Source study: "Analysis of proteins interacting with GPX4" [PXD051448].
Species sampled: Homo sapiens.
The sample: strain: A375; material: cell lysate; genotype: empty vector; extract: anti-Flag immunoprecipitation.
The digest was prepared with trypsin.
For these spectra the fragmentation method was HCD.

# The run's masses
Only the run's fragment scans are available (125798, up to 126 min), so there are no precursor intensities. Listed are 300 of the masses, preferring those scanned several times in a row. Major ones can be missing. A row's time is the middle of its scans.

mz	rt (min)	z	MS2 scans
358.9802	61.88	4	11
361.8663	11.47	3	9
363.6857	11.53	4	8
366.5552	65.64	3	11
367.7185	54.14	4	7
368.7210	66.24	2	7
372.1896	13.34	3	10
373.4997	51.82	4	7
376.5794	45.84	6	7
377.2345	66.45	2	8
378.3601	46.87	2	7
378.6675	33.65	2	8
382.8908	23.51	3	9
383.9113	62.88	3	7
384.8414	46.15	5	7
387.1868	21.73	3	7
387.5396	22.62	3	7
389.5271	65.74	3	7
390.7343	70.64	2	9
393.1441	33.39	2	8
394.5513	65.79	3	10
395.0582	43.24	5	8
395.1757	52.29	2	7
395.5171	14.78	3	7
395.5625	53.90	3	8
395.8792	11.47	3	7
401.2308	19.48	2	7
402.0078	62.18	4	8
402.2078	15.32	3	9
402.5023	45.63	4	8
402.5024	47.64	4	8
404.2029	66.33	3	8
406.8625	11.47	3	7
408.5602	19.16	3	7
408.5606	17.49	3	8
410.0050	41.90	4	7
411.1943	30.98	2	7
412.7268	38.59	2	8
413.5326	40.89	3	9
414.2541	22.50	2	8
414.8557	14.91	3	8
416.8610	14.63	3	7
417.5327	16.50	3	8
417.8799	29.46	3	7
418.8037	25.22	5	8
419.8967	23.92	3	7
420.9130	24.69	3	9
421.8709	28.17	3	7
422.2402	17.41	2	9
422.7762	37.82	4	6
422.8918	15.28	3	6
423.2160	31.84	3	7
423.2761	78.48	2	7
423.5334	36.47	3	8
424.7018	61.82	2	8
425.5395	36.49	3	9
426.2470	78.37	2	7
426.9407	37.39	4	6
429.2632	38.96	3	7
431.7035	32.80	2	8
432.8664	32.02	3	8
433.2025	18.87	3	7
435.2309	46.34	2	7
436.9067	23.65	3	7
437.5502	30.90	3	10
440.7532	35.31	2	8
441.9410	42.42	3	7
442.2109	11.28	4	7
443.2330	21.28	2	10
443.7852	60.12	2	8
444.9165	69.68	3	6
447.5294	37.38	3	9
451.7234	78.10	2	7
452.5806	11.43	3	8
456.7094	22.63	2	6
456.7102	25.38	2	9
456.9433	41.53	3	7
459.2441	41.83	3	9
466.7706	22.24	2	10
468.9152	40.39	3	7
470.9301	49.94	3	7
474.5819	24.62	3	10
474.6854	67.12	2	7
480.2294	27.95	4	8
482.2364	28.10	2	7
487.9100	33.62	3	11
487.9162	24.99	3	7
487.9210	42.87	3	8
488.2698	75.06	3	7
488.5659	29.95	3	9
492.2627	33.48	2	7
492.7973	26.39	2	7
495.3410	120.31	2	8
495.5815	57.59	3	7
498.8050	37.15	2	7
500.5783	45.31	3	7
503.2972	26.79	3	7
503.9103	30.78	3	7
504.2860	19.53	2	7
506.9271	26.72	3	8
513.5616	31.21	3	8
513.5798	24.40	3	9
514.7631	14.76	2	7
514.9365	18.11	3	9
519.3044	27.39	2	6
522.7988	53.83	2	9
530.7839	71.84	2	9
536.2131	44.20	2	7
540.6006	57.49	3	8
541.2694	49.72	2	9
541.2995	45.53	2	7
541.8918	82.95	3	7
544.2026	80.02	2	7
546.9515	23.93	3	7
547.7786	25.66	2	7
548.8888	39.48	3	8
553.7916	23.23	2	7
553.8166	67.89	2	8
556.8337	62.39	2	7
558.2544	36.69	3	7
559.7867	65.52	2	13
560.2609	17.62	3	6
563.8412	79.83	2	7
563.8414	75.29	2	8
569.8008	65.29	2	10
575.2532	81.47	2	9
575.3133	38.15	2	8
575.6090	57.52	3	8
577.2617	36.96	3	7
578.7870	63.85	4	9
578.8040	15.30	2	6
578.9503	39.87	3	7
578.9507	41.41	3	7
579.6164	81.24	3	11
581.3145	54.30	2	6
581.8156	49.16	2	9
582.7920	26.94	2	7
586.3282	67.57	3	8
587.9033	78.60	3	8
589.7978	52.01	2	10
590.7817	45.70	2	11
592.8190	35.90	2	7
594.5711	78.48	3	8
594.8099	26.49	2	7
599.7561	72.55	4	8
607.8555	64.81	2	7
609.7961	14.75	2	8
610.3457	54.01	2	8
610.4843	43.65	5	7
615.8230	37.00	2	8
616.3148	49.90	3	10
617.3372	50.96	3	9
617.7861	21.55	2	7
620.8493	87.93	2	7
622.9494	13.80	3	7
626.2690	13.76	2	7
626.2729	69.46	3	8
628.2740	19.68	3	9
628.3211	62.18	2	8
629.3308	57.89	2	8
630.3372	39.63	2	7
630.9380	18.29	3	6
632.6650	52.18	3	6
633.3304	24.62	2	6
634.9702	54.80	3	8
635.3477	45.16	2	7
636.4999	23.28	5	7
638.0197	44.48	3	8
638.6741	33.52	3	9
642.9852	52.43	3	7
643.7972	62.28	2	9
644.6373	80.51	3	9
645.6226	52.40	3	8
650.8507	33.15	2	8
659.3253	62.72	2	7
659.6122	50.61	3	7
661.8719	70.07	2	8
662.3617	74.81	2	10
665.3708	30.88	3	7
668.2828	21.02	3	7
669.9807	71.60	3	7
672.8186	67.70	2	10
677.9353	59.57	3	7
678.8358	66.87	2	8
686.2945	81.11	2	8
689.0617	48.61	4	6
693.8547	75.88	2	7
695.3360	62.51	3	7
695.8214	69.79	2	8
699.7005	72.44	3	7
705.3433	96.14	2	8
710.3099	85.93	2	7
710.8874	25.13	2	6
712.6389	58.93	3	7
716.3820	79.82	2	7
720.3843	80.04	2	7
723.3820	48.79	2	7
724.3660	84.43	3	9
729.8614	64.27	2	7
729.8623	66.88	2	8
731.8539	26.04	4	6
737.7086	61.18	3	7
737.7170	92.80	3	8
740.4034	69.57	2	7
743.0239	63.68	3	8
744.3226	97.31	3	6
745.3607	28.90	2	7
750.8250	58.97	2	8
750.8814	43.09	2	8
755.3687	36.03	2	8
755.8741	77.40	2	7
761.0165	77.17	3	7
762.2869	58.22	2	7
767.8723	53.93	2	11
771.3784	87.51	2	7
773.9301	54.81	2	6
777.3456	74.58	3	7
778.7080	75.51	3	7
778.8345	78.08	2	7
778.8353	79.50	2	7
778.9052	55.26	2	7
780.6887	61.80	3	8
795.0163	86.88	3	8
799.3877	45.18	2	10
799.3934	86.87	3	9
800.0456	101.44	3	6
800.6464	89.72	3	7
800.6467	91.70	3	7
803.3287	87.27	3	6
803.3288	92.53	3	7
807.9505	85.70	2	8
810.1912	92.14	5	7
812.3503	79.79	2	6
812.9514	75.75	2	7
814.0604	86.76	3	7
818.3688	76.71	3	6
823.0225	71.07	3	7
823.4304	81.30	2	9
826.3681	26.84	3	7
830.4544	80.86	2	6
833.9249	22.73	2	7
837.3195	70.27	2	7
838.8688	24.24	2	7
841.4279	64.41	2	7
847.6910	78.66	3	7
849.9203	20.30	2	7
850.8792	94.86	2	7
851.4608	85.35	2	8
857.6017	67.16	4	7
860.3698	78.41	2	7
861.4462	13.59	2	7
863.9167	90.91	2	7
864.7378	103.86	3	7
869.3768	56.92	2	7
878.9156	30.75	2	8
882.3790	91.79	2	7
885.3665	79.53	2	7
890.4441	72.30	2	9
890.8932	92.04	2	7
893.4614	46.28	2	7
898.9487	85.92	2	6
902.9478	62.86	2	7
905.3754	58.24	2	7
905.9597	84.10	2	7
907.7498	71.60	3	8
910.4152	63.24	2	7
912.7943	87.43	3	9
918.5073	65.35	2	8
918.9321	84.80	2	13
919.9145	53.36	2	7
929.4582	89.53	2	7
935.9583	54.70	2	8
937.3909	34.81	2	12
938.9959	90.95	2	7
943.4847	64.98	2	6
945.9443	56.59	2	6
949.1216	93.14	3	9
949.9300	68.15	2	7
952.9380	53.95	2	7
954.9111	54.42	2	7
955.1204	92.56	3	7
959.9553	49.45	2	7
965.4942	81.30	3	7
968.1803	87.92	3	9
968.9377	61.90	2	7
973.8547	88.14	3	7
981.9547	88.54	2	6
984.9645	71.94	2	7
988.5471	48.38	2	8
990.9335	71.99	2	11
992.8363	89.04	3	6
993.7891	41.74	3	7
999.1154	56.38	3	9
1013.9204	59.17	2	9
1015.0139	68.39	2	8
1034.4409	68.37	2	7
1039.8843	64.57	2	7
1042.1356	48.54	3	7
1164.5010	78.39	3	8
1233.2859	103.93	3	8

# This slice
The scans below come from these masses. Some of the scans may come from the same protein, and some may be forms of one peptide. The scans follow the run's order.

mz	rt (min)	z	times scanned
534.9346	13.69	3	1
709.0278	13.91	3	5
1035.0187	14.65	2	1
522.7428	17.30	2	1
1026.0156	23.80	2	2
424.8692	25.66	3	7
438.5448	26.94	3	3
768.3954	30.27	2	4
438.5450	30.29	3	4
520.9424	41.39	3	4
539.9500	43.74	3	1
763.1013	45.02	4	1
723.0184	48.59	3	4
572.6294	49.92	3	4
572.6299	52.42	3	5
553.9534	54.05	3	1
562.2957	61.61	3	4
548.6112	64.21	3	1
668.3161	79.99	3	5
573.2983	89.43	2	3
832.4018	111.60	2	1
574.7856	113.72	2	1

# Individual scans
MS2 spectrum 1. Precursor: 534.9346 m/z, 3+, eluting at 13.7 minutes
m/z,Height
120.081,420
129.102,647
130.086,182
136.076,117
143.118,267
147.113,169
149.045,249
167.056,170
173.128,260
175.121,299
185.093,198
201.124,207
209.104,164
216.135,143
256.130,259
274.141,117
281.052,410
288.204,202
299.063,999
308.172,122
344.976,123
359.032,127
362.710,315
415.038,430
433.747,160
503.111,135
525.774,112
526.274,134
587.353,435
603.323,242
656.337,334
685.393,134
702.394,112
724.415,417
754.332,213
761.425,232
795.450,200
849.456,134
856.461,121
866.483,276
Peptide: HAVTDTEFVNEGKR (prob. 90%)
From: Very large A-kinase anchor protein (CRYBG3, Q68DQ2)
Ion assignments: 120.08 = F immonium; 175.12 = y1; 209.10 = b2; 308.17 = b3; 603.32 = y5; 702.39 = y6; 754.33 = b7; 849.46 = y7

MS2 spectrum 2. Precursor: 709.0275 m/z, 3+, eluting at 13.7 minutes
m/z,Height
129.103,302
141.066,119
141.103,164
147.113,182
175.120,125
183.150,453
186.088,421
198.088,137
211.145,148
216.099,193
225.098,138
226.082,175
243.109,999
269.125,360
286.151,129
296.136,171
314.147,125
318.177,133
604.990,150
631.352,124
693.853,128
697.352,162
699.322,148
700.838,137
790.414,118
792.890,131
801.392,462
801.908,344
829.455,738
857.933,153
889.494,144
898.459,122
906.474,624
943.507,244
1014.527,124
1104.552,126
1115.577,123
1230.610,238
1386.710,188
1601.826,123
Peptide: ANGAPISQGVDTANPTK[Carbamidomethyl]QGNK (prob. 70%); or another sequence or form (prob. 30%)
Ion assignments: 129.10 = y1-H2O; 147.11 = y1; 183.15 = PI-CO internal; 186.09 = b2; 198.09 = SQ-H2O internal; 211.15 = PI internal; 216.10 = SQ internal; 225.10 = b3-H2O; 226.08 = b3-NH3; 243.11 = b3; 286.15 = a4; 296.14 = b4-H2O; 314.15 = b4; 318.18 = y3; 631.35 = y5; 693.85 = y13^2+; 792.89 = y15-NH3^2+; 801.39 = y15^2+; 829.46 = y7; 857.93 = y16^2+; 906.47 = y17^2+; 943.51 = y8; 1014.53 = y9; 1115.58 = y10; 1230.61 = y11; 1386.71 = y13

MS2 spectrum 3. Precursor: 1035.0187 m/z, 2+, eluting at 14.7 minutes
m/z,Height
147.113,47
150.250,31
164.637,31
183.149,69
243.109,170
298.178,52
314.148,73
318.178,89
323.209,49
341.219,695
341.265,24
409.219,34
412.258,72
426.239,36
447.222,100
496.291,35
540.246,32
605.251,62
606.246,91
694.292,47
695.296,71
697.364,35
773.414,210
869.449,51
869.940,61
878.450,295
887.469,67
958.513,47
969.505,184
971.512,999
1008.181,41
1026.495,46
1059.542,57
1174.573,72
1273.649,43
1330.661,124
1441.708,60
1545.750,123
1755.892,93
Peptide: ANGAPISQGVDTANPTKQ[Deamidated]GNK (prob. 90%); or ANGAPISQGVDTANPTKQGN[Deamidated]K (prob. 10%)
Same sequence; the site is what is uncertain.
Ion assignments, assuming the first: 147.11 = y1; 243.11 = b3; 298.18 = PIS internal; 314.15 = b4; 318.18 = y3; 426.24 = PISQ internal; 447.22 = y4; 773.41 = y7; 869.45 = y8-H2O; 869.94 = y17-NH3^2+; 878.45 = y17^2+; 887.47 = y8; 958.51 = y9; 1026.50 = p-NH3^2+; 1059.54 = y10; 1174.57 = y11; 1273.65 = y12; 1330.66 = y13; 1441.71 = y14-NH3; 1545.75 = y15; 1755.89 = y17

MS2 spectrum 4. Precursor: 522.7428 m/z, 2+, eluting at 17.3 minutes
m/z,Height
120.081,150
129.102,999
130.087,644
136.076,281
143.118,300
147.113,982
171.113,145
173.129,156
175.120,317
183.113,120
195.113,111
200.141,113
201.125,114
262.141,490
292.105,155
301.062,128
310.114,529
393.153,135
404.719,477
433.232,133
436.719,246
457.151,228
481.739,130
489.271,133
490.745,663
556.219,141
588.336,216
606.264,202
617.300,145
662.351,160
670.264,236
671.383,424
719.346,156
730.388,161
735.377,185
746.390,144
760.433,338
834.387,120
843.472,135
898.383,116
Peptide: DGHM[Oxidation]VNLDK (prob. 99%)
From: Phospholipid hydroperoxide glutathione peroxidase GPX4 (GPX4, P36969)
Ion assignments: 129.10 = y1-H2O; 130.09 = y1-NH3; 147.11 = y1; 262.14 = y2; 292.11 = b3-H2O; 310.11 = b3; 393.15 = b4-CH4SO; 404.72 = y7-CH4SO^2+; 436.72 = y7^2+; 457.15 = b4; 489.27 = y4; 490.75 = p-CH4SO^2+; 556.22 = b5; 588.34 = y5; 606.26 = b6-CH4SO; 670.26 = b6; 719.35 = b7-CH4SO; 735.38 = y6

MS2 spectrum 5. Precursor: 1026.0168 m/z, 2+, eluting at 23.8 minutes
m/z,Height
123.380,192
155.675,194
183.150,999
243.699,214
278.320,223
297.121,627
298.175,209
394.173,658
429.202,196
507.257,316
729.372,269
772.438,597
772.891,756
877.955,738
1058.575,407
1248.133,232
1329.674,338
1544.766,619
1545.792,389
Peptide: AN[Ammonia-loss]GAPISQGVDTANPTKQGNK (prob. 35%); or another sequence or form (prob. 65%)
Ion assignments: 297.12 = b4; 298.18 = PIS internal; 394.17 = b5; 429.20 = y4-NH3; 507.26 = b6; 729.37 = y14^2+; 772.44 = y7; 772.89 = y15^2+; 877.96 = y17^2+; 1058.58 = y10; 1329.67 = y13; 1544.77 = y15

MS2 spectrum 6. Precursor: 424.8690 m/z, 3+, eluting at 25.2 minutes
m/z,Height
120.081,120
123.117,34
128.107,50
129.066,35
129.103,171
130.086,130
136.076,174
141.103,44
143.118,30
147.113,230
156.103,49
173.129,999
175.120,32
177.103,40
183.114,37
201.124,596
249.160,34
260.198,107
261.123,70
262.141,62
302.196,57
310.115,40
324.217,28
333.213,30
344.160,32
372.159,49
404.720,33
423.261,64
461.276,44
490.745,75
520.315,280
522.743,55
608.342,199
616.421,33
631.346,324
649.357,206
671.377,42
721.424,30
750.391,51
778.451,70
Peptide: DIDGHM[Oxidation]VNLDK (prob. 90%)
From: Phospholipid hydroperoxide glutathione peroxidase GPX4 (GPX4, P36969)
Ion assignments: 129.10 = y1-H2O; 130.09 = y1-NH3; 147.11 = y1; 201.12 = a2; 262.14 = y2; 310.12 = DGH internal; 490.75 = y9-CH4SO^2+; 522.74 = y9^2+

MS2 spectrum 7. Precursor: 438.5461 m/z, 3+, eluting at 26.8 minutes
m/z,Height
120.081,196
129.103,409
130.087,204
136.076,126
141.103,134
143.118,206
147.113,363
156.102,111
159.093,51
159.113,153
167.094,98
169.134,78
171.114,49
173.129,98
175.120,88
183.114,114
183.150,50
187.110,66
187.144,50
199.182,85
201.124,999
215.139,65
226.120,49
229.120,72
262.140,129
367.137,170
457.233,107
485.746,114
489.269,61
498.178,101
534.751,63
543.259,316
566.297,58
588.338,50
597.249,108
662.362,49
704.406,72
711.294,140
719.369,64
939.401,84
Compared with scan 6, the neutral mass is about 41.03 Da heavier. The peaks in common include that scan's y1 and y2. Moved by the same mass, divided by the ion's charge: scan 6's y9^2+ to 543.26.
Peptide: DIDGH[Carbamidomethyl]MVNLDK (prob. 65%); or another sequence or form (prob. 35%)
From: Phospholipid hydroperoxide glutathione peroxidase GPX4 (GPX4, P36969), if the peptide is right
Ion assignments: 129.10 = y1-H2O; 130.09 = y1-NH3; 147.11 = y1; 201.12 = a2; 229.12 = b2; 262.14 = y2; 367.14 = DGH[Carbamidomethyl] internal; 457.23 = y7^2+; 485.75 = y8^2+; 489.27 = y4; 498.18 = DGH[Carbamidomethyl]M internal; 534.75 = y9-NH3^2+; 543.26 = y9^2+; 588.34 = y5; 719.37 = y6; 939.40 = b8

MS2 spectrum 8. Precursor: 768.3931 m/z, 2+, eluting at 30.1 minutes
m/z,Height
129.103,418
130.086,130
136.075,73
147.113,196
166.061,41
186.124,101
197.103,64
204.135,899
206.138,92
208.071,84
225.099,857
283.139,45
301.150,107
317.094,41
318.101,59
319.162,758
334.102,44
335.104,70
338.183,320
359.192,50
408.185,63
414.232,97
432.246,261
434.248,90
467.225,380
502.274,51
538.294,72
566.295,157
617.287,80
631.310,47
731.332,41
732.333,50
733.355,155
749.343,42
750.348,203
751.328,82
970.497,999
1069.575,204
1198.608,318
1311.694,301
Peptide: SHLEVPLEENVNR (prob. 99%)
From: Coiled-coil domain-containing protein 124 (CCDC124, Q96CT7)
Ion assignments: 197.10 = a2; 225.10 = b2; 338.18 = b3; 467.23 = b4; 502.27 = y4; 566.30 = b5; 970.50 = y8; 1069.58 = y9; 1198.61 = y10; 1311.69 = y11

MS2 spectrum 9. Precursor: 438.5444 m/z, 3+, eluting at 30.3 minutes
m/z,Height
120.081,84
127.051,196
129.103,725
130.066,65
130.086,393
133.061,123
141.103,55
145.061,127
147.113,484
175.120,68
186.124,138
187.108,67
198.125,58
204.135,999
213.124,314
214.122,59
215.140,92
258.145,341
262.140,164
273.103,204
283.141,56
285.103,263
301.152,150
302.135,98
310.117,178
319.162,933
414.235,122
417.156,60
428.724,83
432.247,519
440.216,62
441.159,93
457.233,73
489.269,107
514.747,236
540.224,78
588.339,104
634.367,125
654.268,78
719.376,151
Compared with scan 4, the neutral mass is about 269.14 Da heavier. The peaks in common include that scan's y1, y2, y4 and y5.
Peptide: [Carbamidomethyl]-DIDGHMVNLDK (prob. 70%); or D[Carbamidomethyl]IDGHMVNLDK (prob. 5%); or another sequence or form (prob. 25%)
Same sequence; the site is what is uncertain.
From: Phospholipid hydroperoxide glutathione peroxidase GPX4 (GPX4, P36969), if the peptide is right
Ion assignments, assuming the first: 129.10 = y1-H2O; 130.09 = y1-NH3; 145.06 = a1; 147.11 = y1; 258.15 = a2; 262.14 = y2; 310.12 = DGH internal; 428.72 = y7^2+; 441.16 = DGHM internal; 457.23 = y8^2+; 489.27 = y4; 514.75 = y9^2+; 588.34 = y5; 719.38 = y6

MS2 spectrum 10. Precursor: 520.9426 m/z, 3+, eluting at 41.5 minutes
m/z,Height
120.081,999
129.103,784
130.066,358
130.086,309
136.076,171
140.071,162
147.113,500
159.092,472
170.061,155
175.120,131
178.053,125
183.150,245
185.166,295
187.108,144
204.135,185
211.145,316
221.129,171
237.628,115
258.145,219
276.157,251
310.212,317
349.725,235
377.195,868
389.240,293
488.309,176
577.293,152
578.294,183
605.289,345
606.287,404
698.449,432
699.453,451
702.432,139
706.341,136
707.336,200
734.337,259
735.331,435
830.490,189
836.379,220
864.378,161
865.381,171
Peptide: RYGPMEEPLVIEK (prob. 99%)
From: Phospholipid hydroperoxide glutathione peroxidase GPX4 (GPX4, P36969)
Ion assignments: 129.10 = y1-H2O; 130.07 = y2-NH3^2+; 130.09 = y1-NH3; 136.08 = Y immonium; 147.11 = y1; 237.63 = b4^2+; 258.15 = y2-H2O; 276.16 = y2; 310.21 = PLV internal; 349.73 = y6^2+; 377.20 = b3; 389.24 = y3; 488.31 = y4; 577.29 = a5; 605.29 = b5; 698.45 = y6; 706.34 = a6; 734.34 = b6

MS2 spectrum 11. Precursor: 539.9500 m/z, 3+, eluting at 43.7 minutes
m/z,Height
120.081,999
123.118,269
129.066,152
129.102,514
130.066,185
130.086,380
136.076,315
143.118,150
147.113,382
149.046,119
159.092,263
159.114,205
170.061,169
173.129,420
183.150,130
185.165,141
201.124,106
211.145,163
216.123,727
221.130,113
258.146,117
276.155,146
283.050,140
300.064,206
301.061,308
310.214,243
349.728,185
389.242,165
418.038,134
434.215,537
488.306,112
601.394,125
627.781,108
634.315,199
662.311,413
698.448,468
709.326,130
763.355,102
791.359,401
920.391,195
Relative to scan 10, the neutral mass is about 57.02 Da heavier. The peaks in common include that scan's y1, y2, y3, y4, y6 and y6^2+. Moved by the same mass: that scan's b3 to 434.22, b5 to 662.31, b6 to 791.36.
Peptide: [Carbamidomethyl]-RYGPMEEPLVIEK (prob. 70%); or another sequence or form (prob. 30%)
From: Phospholipid hydroperoxide glutathione peroxidase GPX4 (GPX4, P36969), if the peptide is right
Ion assignments: 129.10 = y1-H2O; 130.07 = y2-NH3^2+; 130.09 = y1-NH3; 136.08 = Y immonium; 147.11 = y1; 258.15 = y2-H2O; 276.16 = y2; 310.21 = PLV internal; 349.73 = y6^2+; 389.24 = y3; 434.22 = b3; 488.31 = y4; 601.39 = y5; 634.32 = a5; 662.31 = b5; 698.45 = y6; 763.36 = a6; 791.36 = b6; 920.39 = b7

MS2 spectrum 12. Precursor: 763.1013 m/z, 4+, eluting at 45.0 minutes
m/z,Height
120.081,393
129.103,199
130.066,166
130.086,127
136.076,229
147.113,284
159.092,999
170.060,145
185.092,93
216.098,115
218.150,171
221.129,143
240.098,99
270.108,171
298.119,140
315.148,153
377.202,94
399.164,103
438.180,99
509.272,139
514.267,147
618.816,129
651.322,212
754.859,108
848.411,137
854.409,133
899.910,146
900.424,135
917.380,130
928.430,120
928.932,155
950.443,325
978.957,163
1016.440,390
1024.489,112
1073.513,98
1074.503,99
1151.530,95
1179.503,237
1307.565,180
Peptide: EKW[Dioxidation]QQGNTFTC[Carbamidomethyl]SVLHEGLHNHHTEK (prob. 30%); or another sequence or form (prob. 70%)
Ion assignments: 120.08 = F immonium; 129.10 = y1-H2O; 130.07 = y2-NH3^2+; 130.09 = y1-NH3; 147.11 = y1; 159.09 = W immonium; 377.20 = y3; 514.27 = y4; 651.32 = y5; 1074.50 = b18^2+; 1151.53 = b9

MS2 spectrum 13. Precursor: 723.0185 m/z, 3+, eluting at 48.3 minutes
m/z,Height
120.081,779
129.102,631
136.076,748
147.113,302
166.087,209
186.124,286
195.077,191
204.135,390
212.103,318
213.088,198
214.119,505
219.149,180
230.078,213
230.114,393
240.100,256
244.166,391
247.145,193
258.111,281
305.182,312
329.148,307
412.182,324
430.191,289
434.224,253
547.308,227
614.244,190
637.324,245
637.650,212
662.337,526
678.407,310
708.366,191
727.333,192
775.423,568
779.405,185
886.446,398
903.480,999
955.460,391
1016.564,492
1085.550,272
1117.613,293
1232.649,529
Peptide: no peptide assigned

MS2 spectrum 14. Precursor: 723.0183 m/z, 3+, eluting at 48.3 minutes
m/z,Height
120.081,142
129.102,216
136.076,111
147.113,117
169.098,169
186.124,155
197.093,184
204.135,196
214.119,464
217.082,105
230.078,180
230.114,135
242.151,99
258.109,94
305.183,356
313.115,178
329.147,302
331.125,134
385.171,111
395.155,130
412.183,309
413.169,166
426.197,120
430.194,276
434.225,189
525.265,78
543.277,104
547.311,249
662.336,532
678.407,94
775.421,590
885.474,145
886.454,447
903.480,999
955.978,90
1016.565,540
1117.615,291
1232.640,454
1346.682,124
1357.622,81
Peptide: QQGRYPGVSNYQVEEDIGK (prob. 15%); or QEPGSNEEIK[Carbamidomethyl]EFAAGYNVK (prob. 10%); or QEPGSNE[Carbamidomethyl]EIKEFAAGYNVK (prob. 5%); or QEPGSNEE[Carbamidomethyl]IKEFAAGYNVK (prob. 5%); or another sequence or form (prob. 65%)
Ion assignments, assuming the first: 129.10 = y1-H2O; 136.08 = Y immonium; 147.11 = y1; 186.12 = y2-H2O; 204.14 = y2; 543.28 = y5-H2O; 886.45 = b8; 955.98 = y17^2+

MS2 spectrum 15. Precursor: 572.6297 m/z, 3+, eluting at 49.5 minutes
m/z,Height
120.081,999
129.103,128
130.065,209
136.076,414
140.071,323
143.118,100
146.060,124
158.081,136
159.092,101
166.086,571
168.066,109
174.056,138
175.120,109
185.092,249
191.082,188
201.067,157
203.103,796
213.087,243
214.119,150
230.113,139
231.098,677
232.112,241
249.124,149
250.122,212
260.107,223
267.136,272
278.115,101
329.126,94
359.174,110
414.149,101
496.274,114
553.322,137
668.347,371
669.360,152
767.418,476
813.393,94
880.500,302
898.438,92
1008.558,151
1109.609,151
Peptide: TEVNYTQLVDLH[Carbamidomethyl]AR (prob. 70%); or another sequence or form (prob. 30%)
From: Phospholipid hydroperoxide glutathione peroxidase GPX4 (GPX4, P36969), if the peptide is right
Ion assignments: 136.08 = Y immonium; 175.12 = y1; 203.10 = a2; 213.09 = b2-H2O; 214.12 = VN internal; 230.11 = TQ internal; 231.10 = b2; 278.12 = NY internal; 496.27 = y8-NH3^2+; 553.32 = y4; 668.35 = y5; 767.42 = y6; 880.50 = y7; 1008.56 = y8; 1109.61 = y9

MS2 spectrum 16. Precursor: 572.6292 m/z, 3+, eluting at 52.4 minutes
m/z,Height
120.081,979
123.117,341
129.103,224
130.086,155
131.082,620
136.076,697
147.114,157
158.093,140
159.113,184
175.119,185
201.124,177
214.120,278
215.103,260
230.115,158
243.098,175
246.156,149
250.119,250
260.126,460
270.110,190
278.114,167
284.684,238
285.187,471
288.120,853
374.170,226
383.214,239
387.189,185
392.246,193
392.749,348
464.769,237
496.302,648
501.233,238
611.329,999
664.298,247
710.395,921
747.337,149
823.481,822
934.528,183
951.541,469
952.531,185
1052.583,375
Peptide: [Carbamidomethyl]-TEVNYTQLVDLHAR (prob. 75%); or another sequence or form (prob. 25%)
From: Phospholipid hydroperoxide glutathione peroxidase GPX4 (GPX4, P36969), if the peptide is right
Ion assignments: 131.08 = a1; 136.08 = Y immonium; 158.09 = y1-NH3; 175.12 = y1; 214.12 = VN internal; 215.10 = VD internal; 230.12 = TQ internal; 246.16 = y2; 250.12 = NY-CO internal; 260.13 = a2; 270.11 = b2-H2O; 278.11 = NY internal; 288.12 = b2; 383.21 = y3; 387.19 = b3; 496.30 = y4; 501.23 = b4; 611.33 = y5; 664.30 = b5; 710.40 = y6; 747.34 = b6-H2O; 823.48 = y7; 951.54 = y8; 1052.58 = y9

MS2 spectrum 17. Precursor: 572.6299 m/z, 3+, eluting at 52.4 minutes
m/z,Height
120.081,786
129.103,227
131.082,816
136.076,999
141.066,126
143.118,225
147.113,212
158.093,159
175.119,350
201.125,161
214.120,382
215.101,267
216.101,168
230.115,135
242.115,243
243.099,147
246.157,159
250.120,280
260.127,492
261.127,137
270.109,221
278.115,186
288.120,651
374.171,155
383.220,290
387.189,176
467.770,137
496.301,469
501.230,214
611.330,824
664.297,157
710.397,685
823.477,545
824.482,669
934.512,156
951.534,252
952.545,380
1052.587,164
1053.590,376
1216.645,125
Peptide: [Carbamidomethyl]-TEVNYTQLVDLHAR (prob. 75%); or another sequence or form (prob. 25%)
From: Phospholipid hydroperoxide glutathione peroxidase GPX4 (GPX4, P36969), if the peptide is right
Ion assignments: 131.08 = a1; 136.08 = Y immonium; 158.09 = y1-NH3; 175.12 = y1; 214.12 = VN internal; 215.10 = VD internal; 230.12 = TQ internal; 246.16 = y2; 250.12 = NY-CO internal; 260.13 = a2; 270.11 = b2-H2O; 278.12 = NY internal; 288.12 = b2; 383.22 = y3; 387.19 = b3; 496.30 = y4; 501.23 = b4; 611.33 = y5; 664.30 = b5; 710.40 = y6; 823.48 = y7; 934.51 = y8-NH3; 951.53 = y8; 1052.59 = y9

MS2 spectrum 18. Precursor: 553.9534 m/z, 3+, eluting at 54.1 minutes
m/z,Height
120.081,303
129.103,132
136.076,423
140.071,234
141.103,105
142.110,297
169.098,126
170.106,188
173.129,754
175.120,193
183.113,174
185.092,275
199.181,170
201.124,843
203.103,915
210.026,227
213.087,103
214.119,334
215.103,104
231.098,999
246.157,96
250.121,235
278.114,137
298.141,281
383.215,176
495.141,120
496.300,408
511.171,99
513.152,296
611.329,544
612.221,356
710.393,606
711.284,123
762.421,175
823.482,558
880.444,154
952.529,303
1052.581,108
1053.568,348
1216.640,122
Peptide: TEVNYTQ[Deamidated]LVDLHAR (prob. 95%)
From: Phospholipid hydroperoxide glutathione peroxidase GPX4 (GPX4, P36969)
Ion assignments: 136.08 = Y immonium; 175.12 = y1; 203.10 = a2; 213.09 = b2-H2O; 214.12 = VN internal; 215.10 = VD internal; 231.10 = b2; 246.16 = y2; 250.12 = NY-CO internal; 278.11 = NY internal; 383.22 = y3; 496.30 = y4; 611.33 = y5; 710.39 = y6; 823.48 = y7; 952.53 = y8; 1053.57 = y9; 1216.64 = y10

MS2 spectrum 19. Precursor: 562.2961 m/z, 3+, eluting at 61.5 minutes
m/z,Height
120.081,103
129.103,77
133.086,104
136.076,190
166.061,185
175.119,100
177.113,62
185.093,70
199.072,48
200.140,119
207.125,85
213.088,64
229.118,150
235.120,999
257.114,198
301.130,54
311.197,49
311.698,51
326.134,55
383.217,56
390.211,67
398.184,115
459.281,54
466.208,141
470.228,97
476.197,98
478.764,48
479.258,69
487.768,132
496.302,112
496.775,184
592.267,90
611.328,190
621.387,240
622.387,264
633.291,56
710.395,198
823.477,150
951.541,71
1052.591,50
Relative to scan 18, this peptide measures about 25.03 Da heavier. Shared peaks include that scan's y1, y3, y4, y5, y6 and y7.
Peptide: [Delta:H(2)C(2)]-TEVNYTQLVDLHAR (prob. 85%); or another sequence or form (prob. 15%)
From: Phospholipid hydroperoxide glutathione peroxidase GPX4 (GPX4, P36969)
Ion assignments: 136.08 = Y immonium; 175.12 = y1; 229.12 = a2; 257.11 = b2; 383.22 = y3; 470.23 = b4; 496.30 = y4; 611.33 = y5; 633.29 = b5; 710.40 = y6; 823.48 = y7; 951.54 = y8; 1052.59 = y9

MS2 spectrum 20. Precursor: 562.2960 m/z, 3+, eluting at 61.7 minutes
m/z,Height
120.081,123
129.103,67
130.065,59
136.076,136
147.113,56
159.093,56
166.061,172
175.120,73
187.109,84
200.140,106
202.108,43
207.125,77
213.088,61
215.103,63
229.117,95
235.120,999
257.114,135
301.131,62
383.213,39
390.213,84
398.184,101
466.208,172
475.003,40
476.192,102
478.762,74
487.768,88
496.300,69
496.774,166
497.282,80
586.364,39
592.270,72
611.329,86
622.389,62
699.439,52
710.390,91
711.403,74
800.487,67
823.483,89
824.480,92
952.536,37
Same precursor as scan 19 and at about the same time. The peaks in common include that scan's b2, y1, y3, y4, y5, y6 and y7.
Peptide: [Delta:H(2)C(2)]-TEVNYTQLVDLHAR (prob. 80%); or another sequence or form (prob. 20%)
From: Phospholipid hydroperoxide glutathione peroxidase GPX4 (GPX4, P36969), if the peptide is right
Ion assignments: 136.08 = Y immonium; 175.12 = y1; 229.12 = a2; 257.11 = b2; 383.21 = y3; 496.30 = y4; 611.33 = y5; 710.39 = y6; 823.48 = y7; 824.48 = y7 isotope

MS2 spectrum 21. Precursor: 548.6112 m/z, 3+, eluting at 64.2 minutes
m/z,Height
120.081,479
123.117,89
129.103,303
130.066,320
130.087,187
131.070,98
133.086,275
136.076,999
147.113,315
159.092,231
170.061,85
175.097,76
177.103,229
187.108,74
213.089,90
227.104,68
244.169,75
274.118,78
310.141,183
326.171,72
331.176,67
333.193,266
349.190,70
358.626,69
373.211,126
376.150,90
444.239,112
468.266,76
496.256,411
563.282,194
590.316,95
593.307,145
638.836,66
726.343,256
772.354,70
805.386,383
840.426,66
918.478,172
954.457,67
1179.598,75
Peptide: KGFYPPDIYTEWK (prob. 99%)
Ion assignments: 120.08 = F immonium; 129.10 = y1-H2O; 130.09 = y1-NH3; 136.08 = Y immonium; 147.11 = y1; 159.09 = W immonium; 213.09 = PD internal; 310.14 = PPD internal; 326.17 = PDI internal; 333.19 = b3; 496.26 = b4; 563.28 = y4; 593.31 = b5; 726.34 = y5; 805.39 = b7; 918.48 = b8; 954.46 = y7

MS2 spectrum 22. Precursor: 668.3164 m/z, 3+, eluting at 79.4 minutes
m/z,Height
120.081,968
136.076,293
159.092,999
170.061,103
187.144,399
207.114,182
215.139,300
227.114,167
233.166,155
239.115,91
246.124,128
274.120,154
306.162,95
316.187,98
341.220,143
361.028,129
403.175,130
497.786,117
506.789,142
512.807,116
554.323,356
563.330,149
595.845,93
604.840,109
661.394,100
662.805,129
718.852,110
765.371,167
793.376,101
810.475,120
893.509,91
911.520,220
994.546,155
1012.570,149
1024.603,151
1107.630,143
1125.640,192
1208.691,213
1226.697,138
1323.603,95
Peptide: FSWFIDDVEVHTAQTHA (prob. 60%); or another sequence or form (prob. 40%)
Ion assignments: 120.08 = F immonium; 159.09 = W immonium; 207.11 = a2; 227.11 = y2; 403.18 = b3-H2O; 765.37 = y7

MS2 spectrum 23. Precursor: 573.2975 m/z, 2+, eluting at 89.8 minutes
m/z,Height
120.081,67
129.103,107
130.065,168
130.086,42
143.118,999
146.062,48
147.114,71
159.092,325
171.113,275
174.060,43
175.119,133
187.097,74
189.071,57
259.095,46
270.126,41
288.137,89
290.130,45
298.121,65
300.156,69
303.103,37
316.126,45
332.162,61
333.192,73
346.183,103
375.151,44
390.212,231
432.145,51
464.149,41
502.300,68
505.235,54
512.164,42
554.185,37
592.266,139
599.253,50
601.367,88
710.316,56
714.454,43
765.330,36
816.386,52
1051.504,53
Peptide: [Delta:H(2)C(2)]-M[Oxidation]EELVVEVR (prob. 40%); or another sequence or form (prob. 60%)
From: Fragile X messenger ribonucleoprotein 1 (FMR1, Q06787), if the peptide is right
Ion assignments: 146.06 = a1; 174.06 = b1; 175.12 = y1; 303.10 = b2; 432.15 = b3; 502.30 = y4; 601.37 = y5; 714.45 = y6

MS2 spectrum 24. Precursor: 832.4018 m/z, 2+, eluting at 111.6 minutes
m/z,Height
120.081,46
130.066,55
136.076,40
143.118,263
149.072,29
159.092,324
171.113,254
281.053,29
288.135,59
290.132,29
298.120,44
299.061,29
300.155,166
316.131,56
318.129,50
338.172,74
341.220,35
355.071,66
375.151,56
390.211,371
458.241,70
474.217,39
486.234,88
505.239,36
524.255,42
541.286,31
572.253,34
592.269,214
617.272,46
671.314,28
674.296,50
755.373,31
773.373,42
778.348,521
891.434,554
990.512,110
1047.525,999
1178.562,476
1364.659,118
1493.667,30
Peptide: unidentified

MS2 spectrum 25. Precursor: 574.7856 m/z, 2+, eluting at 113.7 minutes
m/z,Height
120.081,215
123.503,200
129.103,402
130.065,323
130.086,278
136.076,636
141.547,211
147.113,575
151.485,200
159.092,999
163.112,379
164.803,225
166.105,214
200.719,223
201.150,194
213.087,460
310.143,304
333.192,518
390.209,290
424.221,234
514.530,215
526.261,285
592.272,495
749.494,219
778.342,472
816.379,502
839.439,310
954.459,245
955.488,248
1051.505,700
Peptide: PPDIYTEWK (prob. 99%)
Ion assignments: 129.10 = y1-H2O; 130.09 = y1-NH3; 136.08 = Y immonium; 147.11 = y1; 159.09 = W immonium; 213.09 = PD internal; 310.14 = b3; 333.19 = y2; 526.26 = y8^2+; 816.38 = b7; 839.44 = y6; 954.46 = y7; 1051.51 = y8

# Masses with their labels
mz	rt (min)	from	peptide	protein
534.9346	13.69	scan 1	HAVTDTEFVNEGKR	CRYBG3
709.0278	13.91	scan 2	ANGAPISQGVDTANPTK[Carbamidomethyl]QGNK (uncertain)	-
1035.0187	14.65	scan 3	ANGAPISQGVDTANPTKQ[Deamidated]GNK (site uncertain)	-
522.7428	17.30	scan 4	DGHM[Oxidation]VNLDK	GPX4
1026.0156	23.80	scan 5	AN[Ammonia-loss]GAPISQGVDTANPTKQGNK (only a guess)	-
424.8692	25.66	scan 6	DIDGHM[Oxidation]VNLDK	GPX4
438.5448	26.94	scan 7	DIDGH[Carbamidomethyl]MVNLDK (uncertain)	GPX4, if the peptide is right
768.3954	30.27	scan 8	SHLEVPLEENVNR	CCDC124
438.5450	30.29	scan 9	[Carbamidomethyl]-DIDGHMVNLDK (uncertain)	GPX4, if the peptide is right
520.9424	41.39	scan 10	RYGPMEEPLVIEK	GPX4
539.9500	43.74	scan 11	[Carbamidomethyl]-RYGPMEEPLVIEK (uncertain)	GPX4, if the peptide is right
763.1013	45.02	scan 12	EKW[Dioxidation]QQGNTFTC[Carbamidomethyl]SVLHEGLHNHHTEK (only a guess)	-
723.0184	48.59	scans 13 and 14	QQGRYPGVSNYQVEEDIGK (only a guess)	-
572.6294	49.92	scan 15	TEVNYTQLVDLH[Carbamidomethyl]AR (uncertain)	GPX4, if the peptide is right
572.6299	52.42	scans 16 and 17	[Carbamidomethyl]-TEVNYTQLVDLHAR (uncertain)	GPX4, if the peptide is right
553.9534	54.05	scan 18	TEVNYTQ[Deamidated]LVDLHAR	GPX4
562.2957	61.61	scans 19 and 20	[Delta:H(2)C(2)]-TEVNYTQLVDLHAR	GPX4
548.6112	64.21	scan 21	KGFYPPDIYTEWK	-
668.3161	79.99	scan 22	FSWFIDDVEVHTAQTHA (uncertain)	-
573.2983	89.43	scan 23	[Delta:H(2)C(2)]-M[Oxidation]EELVVEVR (only a guess)	FMR1, if the peptide is right
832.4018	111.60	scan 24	no label	-
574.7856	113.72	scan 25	PPDIYTEWK	-

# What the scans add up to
- Scans 4, 6, 10, 18 and 19: 4 peptides of Phospholipid hydroperoxide glutathione peroxidase GPX4 (GPX4, P36969). These scans cover residues 48-58, 76-89 and 179-191 of its 197 residues. Scans 7, 9, 11, 15, 16, 17 and 20 may belong here too.